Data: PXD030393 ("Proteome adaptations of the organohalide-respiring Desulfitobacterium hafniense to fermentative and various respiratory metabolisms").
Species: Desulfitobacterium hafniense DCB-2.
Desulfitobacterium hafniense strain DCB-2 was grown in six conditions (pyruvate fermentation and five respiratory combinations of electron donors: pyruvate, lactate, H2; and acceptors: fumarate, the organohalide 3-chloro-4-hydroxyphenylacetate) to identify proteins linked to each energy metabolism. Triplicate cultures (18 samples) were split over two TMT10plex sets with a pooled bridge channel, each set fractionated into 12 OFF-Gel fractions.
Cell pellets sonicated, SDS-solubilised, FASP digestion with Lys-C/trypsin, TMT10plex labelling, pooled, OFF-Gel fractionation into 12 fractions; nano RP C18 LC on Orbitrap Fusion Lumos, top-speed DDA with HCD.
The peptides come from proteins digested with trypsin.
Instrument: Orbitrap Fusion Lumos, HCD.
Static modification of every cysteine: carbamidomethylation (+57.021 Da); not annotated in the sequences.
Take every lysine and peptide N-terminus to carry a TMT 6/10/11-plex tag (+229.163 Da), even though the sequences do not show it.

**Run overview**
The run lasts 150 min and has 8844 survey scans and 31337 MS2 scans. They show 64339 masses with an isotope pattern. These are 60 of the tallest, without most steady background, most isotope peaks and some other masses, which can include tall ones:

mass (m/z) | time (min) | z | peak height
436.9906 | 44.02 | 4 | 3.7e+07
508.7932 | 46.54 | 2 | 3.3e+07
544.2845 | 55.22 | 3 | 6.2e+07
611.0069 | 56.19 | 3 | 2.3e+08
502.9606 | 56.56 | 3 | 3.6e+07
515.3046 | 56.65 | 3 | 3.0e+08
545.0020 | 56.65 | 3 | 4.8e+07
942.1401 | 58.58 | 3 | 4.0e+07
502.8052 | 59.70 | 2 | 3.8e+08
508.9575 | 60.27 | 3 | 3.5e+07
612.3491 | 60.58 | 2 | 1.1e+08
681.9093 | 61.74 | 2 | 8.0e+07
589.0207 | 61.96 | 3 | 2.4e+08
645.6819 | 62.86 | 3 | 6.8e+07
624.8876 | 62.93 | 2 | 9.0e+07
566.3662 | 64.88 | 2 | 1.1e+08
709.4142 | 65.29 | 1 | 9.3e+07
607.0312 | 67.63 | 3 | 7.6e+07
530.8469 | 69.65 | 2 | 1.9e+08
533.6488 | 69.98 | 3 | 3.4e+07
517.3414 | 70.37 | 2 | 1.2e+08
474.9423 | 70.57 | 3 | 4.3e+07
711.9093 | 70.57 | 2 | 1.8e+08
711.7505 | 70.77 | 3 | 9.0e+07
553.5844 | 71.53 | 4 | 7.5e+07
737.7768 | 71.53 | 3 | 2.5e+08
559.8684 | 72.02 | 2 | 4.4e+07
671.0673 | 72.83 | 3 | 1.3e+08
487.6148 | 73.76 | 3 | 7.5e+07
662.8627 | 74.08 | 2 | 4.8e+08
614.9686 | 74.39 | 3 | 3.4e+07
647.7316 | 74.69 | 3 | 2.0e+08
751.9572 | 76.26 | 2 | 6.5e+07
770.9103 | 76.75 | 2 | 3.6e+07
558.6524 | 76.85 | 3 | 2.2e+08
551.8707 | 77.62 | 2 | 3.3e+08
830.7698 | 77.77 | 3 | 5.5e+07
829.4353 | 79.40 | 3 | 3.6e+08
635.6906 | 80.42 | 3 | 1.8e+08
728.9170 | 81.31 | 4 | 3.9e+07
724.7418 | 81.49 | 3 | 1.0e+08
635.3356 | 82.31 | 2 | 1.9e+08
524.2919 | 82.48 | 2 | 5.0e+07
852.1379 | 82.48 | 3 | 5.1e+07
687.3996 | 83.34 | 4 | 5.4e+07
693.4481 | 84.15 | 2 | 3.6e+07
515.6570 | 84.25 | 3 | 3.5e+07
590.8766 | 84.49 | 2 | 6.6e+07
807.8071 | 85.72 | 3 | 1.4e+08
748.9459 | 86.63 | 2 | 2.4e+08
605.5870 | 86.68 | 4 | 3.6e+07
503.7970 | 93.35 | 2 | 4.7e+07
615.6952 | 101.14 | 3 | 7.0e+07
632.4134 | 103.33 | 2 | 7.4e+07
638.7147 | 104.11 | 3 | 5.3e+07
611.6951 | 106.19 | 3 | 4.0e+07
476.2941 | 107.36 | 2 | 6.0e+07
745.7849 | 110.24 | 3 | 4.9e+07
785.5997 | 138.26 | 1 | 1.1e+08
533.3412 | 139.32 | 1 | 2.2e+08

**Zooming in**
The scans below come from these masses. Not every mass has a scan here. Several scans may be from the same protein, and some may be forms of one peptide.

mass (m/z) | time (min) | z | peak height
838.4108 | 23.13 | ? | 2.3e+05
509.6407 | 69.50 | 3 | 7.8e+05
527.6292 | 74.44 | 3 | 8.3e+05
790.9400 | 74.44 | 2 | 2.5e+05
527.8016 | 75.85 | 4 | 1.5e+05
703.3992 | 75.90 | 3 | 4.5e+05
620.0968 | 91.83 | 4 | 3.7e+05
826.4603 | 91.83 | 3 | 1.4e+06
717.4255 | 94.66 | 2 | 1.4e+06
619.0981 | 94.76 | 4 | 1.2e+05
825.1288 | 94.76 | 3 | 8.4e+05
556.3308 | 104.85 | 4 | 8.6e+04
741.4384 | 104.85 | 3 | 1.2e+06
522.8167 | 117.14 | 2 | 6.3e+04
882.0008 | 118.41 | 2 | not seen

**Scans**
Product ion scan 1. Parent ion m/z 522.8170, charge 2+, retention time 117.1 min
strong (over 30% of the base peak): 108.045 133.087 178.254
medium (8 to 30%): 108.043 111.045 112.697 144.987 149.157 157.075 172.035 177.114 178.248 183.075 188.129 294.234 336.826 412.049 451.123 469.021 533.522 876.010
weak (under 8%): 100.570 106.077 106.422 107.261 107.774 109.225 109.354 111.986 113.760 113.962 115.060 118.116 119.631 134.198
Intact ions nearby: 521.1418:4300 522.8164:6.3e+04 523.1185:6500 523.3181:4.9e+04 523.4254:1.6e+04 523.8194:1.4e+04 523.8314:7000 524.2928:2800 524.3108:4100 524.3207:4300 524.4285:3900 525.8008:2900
Fragment annotation: no ion series assigned
Peptide: unknown

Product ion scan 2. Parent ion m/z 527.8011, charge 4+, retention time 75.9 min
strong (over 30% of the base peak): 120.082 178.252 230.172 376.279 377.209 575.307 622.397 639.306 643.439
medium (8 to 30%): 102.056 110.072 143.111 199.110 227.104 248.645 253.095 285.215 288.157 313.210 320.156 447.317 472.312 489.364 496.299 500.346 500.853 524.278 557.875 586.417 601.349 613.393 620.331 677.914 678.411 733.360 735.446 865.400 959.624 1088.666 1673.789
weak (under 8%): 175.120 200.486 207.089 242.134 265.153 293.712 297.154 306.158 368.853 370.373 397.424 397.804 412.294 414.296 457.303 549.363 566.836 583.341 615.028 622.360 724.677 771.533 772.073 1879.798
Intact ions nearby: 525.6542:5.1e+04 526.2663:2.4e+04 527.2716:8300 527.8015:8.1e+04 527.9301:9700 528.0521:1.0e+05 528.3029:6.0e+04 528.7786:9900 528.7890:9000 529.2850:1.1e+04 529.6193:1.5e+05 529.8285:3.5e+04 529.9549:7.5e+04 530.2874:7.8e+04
Fragment annotation:
m/z 376.28: y1
m/z 489.36: y2
m/z 586.42: y3
m/z 293.71: y3++
m/z 643.44: y4
m/z 500.85: y5++
m/z 557.88: y6++
m/z 622.40: y7++
m/z 735.45: y9++
m/z 377.21: b1
m/z 524.28: b2
m/z 639.31: b3
m/z 865.40: b5
m/z 549.36: y6-NH3++
m/z 613.39: y7-H2O++
m/z 677.91: y8-H2O++
m/z 678.41: y8-NH3++
m/z 575.31: b3-CH4SO
m/z 199.11: internal-PE-CO
m/z 227.10: internal-PE
m/z 472.31: internal-NK
m/z 102.06: imm(E)
m/z 120.08: imm(F)
m/z 230.17: tag ion
Peptide: M(ox)FDPEENKGPIK
Probability: 0.99
Source protein: Reductive dehalogenase (Dhaf_0696, B8FVX4)

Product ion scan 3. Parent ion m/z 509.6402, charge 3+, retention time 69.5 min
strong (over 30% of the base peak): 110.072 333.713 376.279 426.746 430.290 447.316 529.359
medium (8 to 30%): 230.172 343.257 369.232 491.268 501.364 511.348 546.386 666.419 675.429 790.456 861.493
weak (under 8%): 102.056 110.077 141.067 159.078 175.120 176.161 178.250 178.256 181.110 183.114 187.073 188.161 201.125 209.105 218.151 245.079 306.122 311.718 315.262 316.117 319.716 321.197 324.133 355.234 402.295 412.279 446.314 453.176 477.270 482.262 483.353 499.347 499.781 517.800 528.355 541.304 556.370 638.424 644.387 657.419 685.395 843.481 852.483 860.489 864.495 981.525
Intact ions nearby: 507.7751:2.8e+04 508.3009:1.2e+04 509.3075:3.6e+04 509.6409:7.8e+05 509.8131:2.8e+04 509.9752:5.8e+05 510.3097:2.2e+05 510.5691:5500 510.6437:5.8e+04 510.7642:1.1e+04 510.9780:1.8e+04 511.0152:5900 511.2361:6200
Fragment annotation:
m/z 376.28: y1
m/z 447.32: y2
m/z 546.39: y3
m/z 675.43: y4
m/z 790.46: y5
m/z 861.49: y6
m/z 499.78: y7++
m/z 343.26: b1
m/z 430.29: b2
m/z 529.36: b3
m/z 666.42: b4
m/z 333.71: b4++
m/z 369.23: b5++
m/z 852.48: b6
m/z 426.75: b6++
m/z 981.53: b7
m/z 491.27: b7++
m/z 657.42: y4-H2O
m/z 843.48: y6-H2O
m/z 412.28: b2-H2O
m/z 511.35: b3-H2O
m/z 482.26: b7-H2O++
m/z 315.26: a1
m/z 402.30: a2
m/z 501.36: a3
m/z 638.42: a4
m/z 159.08: internal-AD-CO
m/z 181.11: internal-HA-CO
m/z 187.07: internal-AD
m/z 209.11: internal-HA
m/z 245.08: internal-DE
m/z 316.12: internal-ADE
m/z 324.13: internal-HAD
m/z 453.18: internal-HADE
m/z 102.06: imm(E)
m/z 110.07: imm(H)
m/z 230.17: tag ion
Peptide: LSVHADEVAK
Probability: 0.99
Source protein: Methyl-accepting chemotaxis sensory transducer (Dhaf_0686, B8FVW4)

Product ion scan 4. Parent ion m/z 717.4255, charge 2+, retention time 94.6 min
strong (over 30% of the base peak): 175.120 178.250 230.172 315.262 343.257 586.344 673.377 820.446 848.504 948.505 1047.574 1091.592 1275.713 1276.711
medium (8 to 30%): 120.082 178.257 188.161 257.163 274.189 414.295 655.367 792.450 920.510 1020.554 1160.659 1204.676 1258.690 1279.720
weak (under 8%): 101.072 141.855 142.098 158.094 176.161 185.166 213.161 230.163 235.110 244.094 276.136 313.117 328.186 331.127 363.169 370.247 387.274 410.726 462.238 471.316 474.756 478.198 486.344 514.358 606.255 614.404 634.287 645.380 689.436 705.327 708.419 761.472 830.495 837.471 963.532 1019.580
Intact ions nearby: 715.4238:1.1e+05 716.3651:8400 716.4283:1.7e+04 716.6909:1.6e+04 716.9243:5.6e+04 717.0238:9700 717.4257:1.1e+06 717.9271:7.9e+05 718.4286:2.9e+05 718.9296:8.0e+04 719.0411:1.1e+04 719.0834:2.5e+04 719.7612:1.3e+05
Fragment annotation:
m/z 175.12: y1
m/z 274.19: y2
m/z 387.27: y3
m/z 486.34: y4
m/z 614.40: y5
m/z 761.47: y6
m/z 848.50: y7
m/z 963.53: y8
m/z 1020.55: y9
m/z 1091.59: y10
m/z 343.26: b1
m/z 414.30: b2
m/z 471.32: b3
m/z 586.34: b4
m/z 673.38: b5
m/z 820.45: b6
m/z 948.51: b7
m/z 1047.57: b8
m/z 1160.66: b9
m/z 158.09: y1-NH3
m/z 257.16: y2-NH3
m/z 370.25: y3-NH3
m/z 830.50: y7-H2O
m/z 655.37: b5-H2O
m/z 315.26: a1
m/z 645.38: a5
m/z 792.45: a6
m/z 920.51: a7
m/z 1019.58: a8
m/z 708.42: p-H2O++
m/z 185.17: internal-VI-CO
m/z 213.16: internal-VI
m/z 235.11: internal-SF
m/z 244.09: internal-AGD
m/z 276.14: internal-FQ
m/z 331.13: internal-AGDS
m/z 363.17: internal-SFQ
m/z 462.24: internal-SFQV
m/z 478.20: internal-DSFQ
m/z 101.07: imm(Q)
m/z 120.08: imm(F)
m/z 230.17: tag ion
Peptide: LAGDSFQVIVR
Probability: 0.99
Source protein: Methyl-accepting chemotaxis sensory transducer (Dhaf_0686, B8FVW4)

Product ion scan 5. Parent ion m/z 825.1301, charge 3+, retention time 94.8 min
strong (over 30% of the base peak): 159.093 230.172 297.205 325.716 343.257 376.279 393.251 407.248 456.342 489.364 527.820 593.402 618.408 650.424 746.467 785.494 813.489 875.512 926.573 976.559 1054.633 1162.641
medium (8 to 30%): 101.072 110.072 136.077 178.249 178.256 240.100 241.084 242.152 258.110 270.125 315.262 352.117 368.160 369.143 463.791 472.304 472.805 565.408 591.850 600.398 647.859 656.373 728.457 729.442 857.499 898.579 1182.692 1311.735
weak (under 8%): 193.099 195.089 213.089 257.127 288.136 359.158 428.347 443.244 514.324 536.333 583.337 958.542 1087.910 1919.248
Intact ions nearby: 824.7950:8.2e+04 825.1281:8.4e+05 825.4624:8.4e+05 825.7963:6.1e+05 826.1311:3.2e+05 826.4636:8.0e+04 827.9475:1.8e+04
Fragment annotation:
m/z 376.28: y1
m/z 489.36: y2
m/z 618.41: y3
m/z 746.47: y4
m/z 875.51: y5
m/z 976.56: y6
m/z 1162.64: y7
m/z 343.26: b1
m/z 456.34: b2
m/z 593.40: b3
m/z 297.21: b3++
m/z 650.42: b4
m/z 325.72: b4++
m/z 813.49: b5
m/z 407.25: b5++
m/z 926.57: b6
m/z 463.79: b6++
m/z 1054.63: b7
m/z 527.82: b7++
m/z 1182.69: b8
m/z 591.85: b8++
m/z 1311.74: b9
m/z 656.37: b9++
m/z 600.40: y3-H2O
m/z 728.46: y4-H2O
m/z 729.44: y4-NH3
m/z 857.50: y5-H2O
m/z 958.54: y6-H2O
m/z 583.34: b8-NH3++
m/z 647.86: b9-NH3++
m/z 315.26: a1
m/z 428.35: a2
m/z 565.41: a3
m/z 785.49: a5
m/z 898.58: a6
m/z 195.09: internal-HG
m/z 240.10: internal-QE-H2O
m/z 242.15: internal-LQ
m/z 257.13: internal-QQ
m/z 258.11: internal-QE
m/z 270.13: internal-WT-H2O
m/z 288.14: internal-WT
m/z 359.16: internal-TEQ
m/z 101.07: imm(Q)
m/z 110.07: imm(H)
m/z 136.08: imm(Y)
m/z 159.09: imm(W)
m/z 230.17: tag ion
Peptide: IIHGYLQQEWTEQELK
Probability: 0.99
Source protein: Precorrin-8X methylmutase CbiC/CobH (Dhaf_1303, B8G241)

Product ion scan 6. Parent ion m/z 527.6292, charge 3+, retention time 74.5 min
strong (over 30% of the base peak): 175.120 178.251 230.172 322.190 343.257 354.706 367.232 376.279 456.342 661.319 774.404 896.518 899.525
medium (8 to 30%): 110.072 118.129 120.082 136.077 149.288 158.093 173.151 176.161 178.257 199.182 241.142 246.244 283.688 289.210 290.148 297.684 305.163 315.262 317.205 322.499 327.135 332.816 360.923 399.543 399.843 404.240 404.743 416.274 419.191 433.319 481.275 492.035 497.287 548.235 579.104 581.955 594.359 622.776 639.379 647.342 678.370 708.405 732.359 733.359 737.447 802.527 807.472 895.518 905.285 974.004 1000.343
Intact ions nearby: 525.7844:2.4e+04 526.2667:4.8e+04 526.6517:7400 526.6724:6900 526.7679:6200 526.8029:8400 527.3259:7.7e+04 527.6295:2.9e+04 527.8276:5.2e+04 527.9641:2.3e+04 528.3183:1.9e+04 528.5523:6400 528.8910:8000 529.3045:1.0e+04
Fragment annotation:
m/z 175.12: y1
m/z 290.15: y2
m/z 419.19: y3
m/z 548.24: y4
m/z 661.32: y5
m/z 774.40: y6
m/z 367.23: b1
m/z 481.28: b2
m/z 241.14: b2++
m/z 594.36: b3
m/z 297.68: b3++
m/z 708.41: b4
m/z 354.71: b4++
m/z 807.47: b5
m/z 404.24: b5++
m/z 158.09: y1-NH3
m/z 110.07: imm(H)
m/z 230.17: tag ion
Peptide: HNLNVILEEDR
Probability: 0.99
Source protein: Arylsulfotransferase (Dhaf_0171, B8FZF6)

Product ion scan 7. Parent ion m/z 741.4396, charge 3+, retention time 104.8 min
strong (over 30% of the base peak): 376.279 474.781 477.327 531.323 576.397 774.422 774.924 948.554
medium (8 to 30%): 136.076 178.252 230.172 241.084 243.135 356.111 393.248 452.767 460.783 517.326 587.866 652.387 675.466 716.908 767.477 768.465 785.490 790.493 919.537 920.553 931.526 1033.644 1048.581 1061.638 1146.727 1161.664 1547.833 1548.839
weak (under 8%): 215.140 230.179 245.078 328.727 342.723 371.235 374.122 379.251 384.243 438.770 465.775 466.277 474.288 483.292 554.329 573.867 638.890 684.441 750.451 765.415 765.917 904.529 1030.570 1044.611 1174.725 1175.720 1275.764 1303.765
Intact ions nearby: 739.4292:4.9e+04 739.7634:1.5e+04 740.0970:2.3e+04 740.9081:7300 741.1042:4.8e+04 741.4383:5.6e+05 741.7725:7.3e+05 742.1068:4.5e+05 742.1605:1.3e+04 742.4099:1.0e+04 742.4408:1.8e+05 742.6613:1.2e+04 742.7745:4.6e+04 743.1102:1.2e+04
Fragment annotation:
m/z 376.28: y1
m/z 477.33: y2
m/z 576.40: y3
m/z 675.47: y4
m/z 790.49: y5
m/z 919.54: y6
m/z 1048.58: y7
m/z 1161.66: y8
m/z 684.44: b4
m/z 342.72: b4++
m/z 785.49: b5
m/z 393.25: b5++
m/z 948.55: b6
m/z 474.78: b6++
m/z 1061.64: b7
m/z 531.32: b7++
m/z 1174.73: b8
m/z 587.87: b8++
m/z 1303.77: b9
m/z 652.39: b9++
m/z 716.91: b10++
m/z 1547.83: b11
m/z 774.42: b11++
m/z 1030.57: y7-H2O
m/z 483.29: b2-NH3
m/z 554.33: b3-NH3
m/z 767.48: b5-H2O
m/z 768.47: b5-NH3
m/z 384.24: b5-H2O++
m/z 931.53: b6-NH3
m/z 465.78: b6-H2O++
m/z 1044.61: b7-NH3
m/z 765.42: b11-H2O++
m/z 765.92: b11-NH3++
m/z 920.55: a6
m/z 1033.64: a7
m/z 1146.73: a8
m/z 1275.76: a9
m/z 215.14: internal-LT
m/z 243.14: internal-LE
m/z 245.08: internal-ED
m/z 356.11: internal-EED-H2O
m/z 374.12: internal-EED
m/z 136.08: imm(Y)
m/z 230.17: tag ion
m/z 466.28: b6-H2O++ iso1
m/z 774.92: b11++ iso1
m/z 1175.72: b8 iso1
m/z 1548.84: b11 iso1
Peptide: RNALTYLLEEDVVTK
Probability: 0.99
Source protein: Large ribosomal subunit protein bL17 (rplQ, B8G1Z5)

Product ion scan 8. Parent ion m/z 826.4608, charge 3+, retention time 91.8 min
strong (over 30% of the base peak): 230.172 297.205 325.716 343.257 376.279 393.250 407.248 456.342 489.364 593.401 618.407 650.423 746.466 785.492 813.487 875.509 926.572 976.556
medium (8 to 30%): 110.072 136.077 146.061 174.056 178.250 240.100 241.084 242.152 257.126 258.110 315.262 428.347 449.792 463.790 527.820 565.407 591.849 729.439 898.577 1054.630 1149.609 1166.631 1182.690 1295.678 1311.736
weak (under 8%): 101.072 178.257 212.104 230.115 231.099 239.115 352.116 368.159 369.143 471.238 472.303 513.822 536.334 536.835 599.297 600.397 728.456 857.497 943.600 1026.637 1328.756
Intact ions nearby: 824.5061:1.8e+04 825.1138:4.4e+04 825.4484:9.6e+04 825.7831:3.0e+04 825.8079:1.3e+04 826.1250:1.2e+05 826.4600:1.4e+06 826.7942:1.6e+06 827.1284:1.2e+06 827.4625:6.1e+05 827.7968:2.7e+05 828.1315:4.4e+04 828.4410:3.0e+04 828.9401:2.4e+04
Compared with scan 5, this peptide measures about 3.99 Da heavier. The peaks in common include scan 5's b8++, b9, y1, y2, y3, y4, y5 and y6. Shifted by that mass: that scan's y7 to 1166.63.
Fragment annotation:
m/z 376.28: y1
m/z 489.36: y2
m/z 618.41: y3
m/z 746.47: y4
m/z 875.51: y5
m/z 976.56: y6
m/z 1166.63: y7
m/z 1295.68: y8
m/z 343.26: b1
m/z 456.34: b2
m/z 593.40: b3
m/z 297.21: b3++
m/z 650.42: b4
m/z 325.72: b4++
m/z 813.49: b5
m/z 407.25: b5++
m/z 926.57: b6
m/z 463.79: b6++
m/z 1054.63: b7
m/z 527.82: b7++
m/z 1182.69: b8
m/z 591.85: b8++
m/z 1311.74: b9
m/z 600.40: y3-H2O
m/z 728.46: y4-H2O
m/z 729.44: y4-NH3
m/z 857.50: y5-H2O
m/z 1149.61: y7-NH3
m/z 315.26: a1
m/z 428.35: a2
m/z 565.41: a3
m/z 785.49: a5
m/z 898.58: a6
m/z 1026.64: a7
m/z 230.12: internal-QE-CO
m/z 231.10: internal-TE
m/z 240.10: internal-QE-H2O
m/z 242.15: internal-LQ
m/z 257.13: internal-QQ
m/z 258.11: internal-QE
m/z 471.24: internal-IHGY
m/z 101.07: imm(Q)
m/z 110.07: imm(H)
m/z 136.08: imm(Y)
m/z 230.17: tag ion
Peptide: IIHGYLQQEW(kyn)TEQELK
Probability: 0.90
Source protein: Precorrin-8X methylmutase CbiC/CobH (Dhaf_1303, B8G241)

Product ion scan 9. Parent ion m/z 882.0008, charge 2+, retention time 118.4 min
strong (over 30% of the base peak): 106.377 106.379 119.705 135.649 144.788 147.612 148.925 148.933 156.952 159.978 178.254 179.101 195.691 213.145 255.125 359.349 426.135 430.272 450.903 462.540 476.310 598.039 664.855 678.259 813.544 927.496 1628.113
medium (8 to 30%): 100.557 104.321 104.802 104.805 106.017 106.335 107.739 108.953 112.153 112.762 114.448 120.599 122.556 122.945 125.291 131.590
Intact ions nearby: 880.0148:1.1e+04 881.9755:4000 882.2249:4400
Fragment annotation: no ion series assigned
Peptide: not identified

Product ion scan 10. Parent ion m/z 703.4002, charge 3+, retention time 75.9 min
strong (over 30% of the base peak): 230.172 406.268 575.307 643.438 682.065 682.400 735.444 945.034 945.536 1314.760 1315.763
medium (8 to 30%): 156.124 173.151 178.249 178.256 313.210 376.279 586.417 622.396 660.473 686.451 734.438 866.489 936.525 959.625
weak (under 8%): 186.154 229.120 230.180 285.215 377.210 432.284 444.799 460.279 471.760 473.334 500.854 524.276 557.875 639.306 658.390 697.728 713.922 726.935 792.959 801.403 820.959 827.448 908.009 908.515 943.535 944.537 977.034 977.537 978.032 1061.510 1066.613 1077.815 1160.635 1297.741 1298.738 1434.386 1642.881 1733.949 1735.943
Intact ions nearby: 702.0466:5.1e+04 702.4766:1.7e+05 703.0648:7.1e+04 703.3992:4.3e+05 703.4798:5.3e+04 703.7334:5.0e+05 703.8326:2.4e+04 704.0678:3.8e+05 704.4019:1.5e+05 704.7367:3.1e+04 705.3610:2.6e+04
The same neutral mass as scan 2, at another charge and at about the same time. Recurring here: scan 2's b3, y1, y3, y4, y5++, y6++, y7++ and y9++.
Fragment annotation:
m/z 376.28: y1
m/z 586.42: y3
m/z 643.44: y4
m/z 500.85: y5++
m/z 557.88: y6++
m/z 622.40: y7++
m/z 735.44: y9++
m/z 792.96: y10++
m/z 866.49: y11++
m/z 377.21: b1
m/z 524.28: b2
m/z 639.31: b3
m/z 726.94: y9-NH3++
m/z 460.28: b2-CH4SO
m/z 575.31: b3-CH4SO
m/z 801.40: b5-CH4SO
m/z 682.07: p-CH4SO+++
m/z 697.73: p-NH3+++
m/z 827.45: internal-PEENK
m/z 230.17: tag ion
m/z 682.40: p-CH4SO+++ iso1
Peptide: M(ox)FDPEENKGPIK
Probability: 0.99
Source protein: Reductive dehalogenase (Dhaf_0696, B8FVX4)

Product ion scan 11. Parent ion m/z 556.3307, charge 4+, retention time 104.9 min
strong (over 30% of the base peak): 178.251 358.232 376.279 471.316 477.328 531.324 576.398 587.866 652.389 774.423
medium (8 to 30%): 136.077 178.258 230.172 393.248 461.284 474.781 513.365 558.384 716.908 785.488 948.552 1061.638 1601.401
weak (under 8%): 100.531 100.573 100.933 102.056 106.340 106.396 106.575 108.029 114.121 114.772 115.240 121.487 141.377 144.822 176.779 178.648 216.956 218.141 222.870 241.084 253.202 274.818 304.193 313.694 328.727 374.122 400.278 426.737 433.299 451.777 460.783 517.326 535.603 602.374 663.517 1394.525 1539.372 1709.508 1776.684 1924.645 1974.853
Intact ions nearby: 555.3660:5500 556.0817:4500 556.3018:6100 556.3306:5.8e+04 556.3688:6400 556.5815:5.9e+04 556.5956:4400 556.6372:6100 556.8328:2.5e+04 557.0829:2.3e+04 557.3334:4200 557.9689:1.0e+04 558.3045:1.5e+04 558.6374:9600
The same neutral mass as scan 7, in a different charge state and at about the same time. The peaks in common include that scan's b7++, b8++, b9++, b10++, b11++, y1, y2 and y3.
Fragment annotation:
m/z 376.28: y1
m/z 477.33: y2
m/z 576.40: y3
m/z 785.49: b5
m/z 393.25: b5++
m/z 948.55: b6
m/z 474.78: b6++
m/z 1061.64: b7
m/z 531.32: b7++
m/z 587.87: b8++
m/z 652.39: b9++
m/z 716.91: b10++
m/z 774.42: b11++
m/z 558.38: y3-H2O
m/z 374.12: internal-EED
m/z 102.06: imm(E)
m/z 136.08: imm(Y)
m/z 230.17: tag ion
Peptide: RNALTYLLEEDVVTK
Probability: 0.99
Source protein: Large ribosomal subunit protein bL17 (rplQ, B8G1Z5)

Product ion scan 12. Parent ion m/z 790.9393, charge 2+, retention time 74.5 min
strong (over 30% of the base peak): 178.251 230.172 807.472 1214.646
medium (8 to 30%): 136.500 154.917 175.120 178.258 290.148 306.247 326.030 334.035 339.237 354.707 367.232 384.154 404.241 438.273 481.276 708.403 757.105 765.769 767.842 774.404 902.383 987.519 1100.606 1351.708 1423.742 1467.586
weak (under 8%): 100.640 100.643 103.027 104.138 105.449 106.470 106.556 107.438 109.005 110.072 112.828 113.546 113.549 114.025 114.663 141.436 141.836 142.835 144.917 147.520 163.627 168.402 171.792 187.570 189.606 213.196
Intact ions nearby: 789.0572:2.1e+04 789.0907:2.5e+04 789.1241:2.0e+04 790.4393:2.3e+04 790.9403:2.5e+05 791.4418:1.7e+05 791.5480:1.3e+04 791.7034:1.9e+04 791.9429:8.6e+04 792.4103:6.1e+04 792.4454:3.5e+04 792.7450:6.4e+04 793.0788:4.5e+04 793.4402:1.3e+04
Same neutral mass as scan 6, in a different charge state and at about the same time. The peaks in common include scan 6's b1, b2, b4, b5, b5++, y1, y2 and y6.
Fragment annotation:
m/z 175.12: y1
m/z 290.15: y2
m/z 774.40: y6
m/z 987.52: y8
m/z 1100.61: y9
m/z 1214.65: y10
m/z 367.23: b1
m/z 481.28: b2
m/z 708.40: b4
m/z 807.47: b5
m/z 404.24: b5++
m/z 339.24: a1
m/z 110.07: imm(H)
m/z 230.17: tag ion
Peptide: HNLNVILEEDR
Probability: 0.99
Source protein: Arylsulfotransferase (Dhaf_0171, B8FZF6)

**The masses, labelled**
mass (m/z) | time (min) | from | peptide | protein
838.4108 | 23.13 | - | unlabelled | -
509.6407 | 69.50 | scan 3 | LSVHADEVAK | Methyl-accepting chemotaxis sensory transducer (B8FVW4)
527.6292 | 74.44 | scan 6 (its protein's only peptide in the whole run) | HNLNVILEEDR | Arylsulfotransferase (B8FZF6) (rests on one peptide)
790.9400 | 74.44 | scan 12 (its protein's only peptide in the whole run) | HNLNVILEEDR | Arylsulfotransferase (B8FZF6) (rests on one peptide)
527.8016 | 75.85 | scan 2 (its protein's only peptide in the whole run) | M(ox)FDPEENKGPIK | Reductive dehalogenase (B8FVX4) (rests on one peptide)
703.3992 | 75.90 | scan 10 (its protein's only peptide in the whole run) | M(ox)FDPEENKGPIK | Reductive dehalogenase (B8FVX4) (rests on one peptide)
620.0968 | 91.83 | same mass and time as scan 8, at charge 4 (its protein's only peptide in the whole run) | IIHGYLQQEW(kyn)TEQELK | Precorrin-8X methylmutase CbiC/CobH (B8G241) (rests on one peptide)
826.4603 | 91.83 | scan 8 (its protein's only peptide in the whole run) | IIHGYLQQEW(kyn)TEQELK | Precorrin-8X methylmutase CbiC/CobH (B8G241) (rests on one peptide)
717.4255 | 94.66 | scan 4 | LAGDSFQVIVR | Methyl-accepting chemotaxis sensory transducer (B8FVW4)
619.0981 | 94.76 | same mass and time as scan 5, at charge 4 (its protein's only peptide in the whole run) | IIHGYLQQEWTEQELK | Precorrin-8X methylmutase CbiC/CobH (B8G241) (rests on one peptide)
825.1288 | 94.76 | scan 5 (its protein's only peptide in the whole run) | IIHGYLQQEWTEQELK | Precorrin-8X methylmutase CbiC/CobH (B8G241) (rests on one peptide)
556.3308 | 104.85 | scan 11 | RNALTYLLEEDVVTK | rplQ
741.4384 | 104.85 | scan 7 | RNALTYLLEEDVVTK | rplQ
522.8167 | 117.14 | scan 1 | unlabelled | -
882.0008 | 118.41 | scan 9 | unlabelled | -

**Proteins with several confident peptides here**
- Scans 3 and 4: 2 peptides of Methyl-accepting chemotaxis sensory transducer (Dhaf_0686, B8FVW4). These scans cover residues 178-187 and 331-341 of its 425 residues.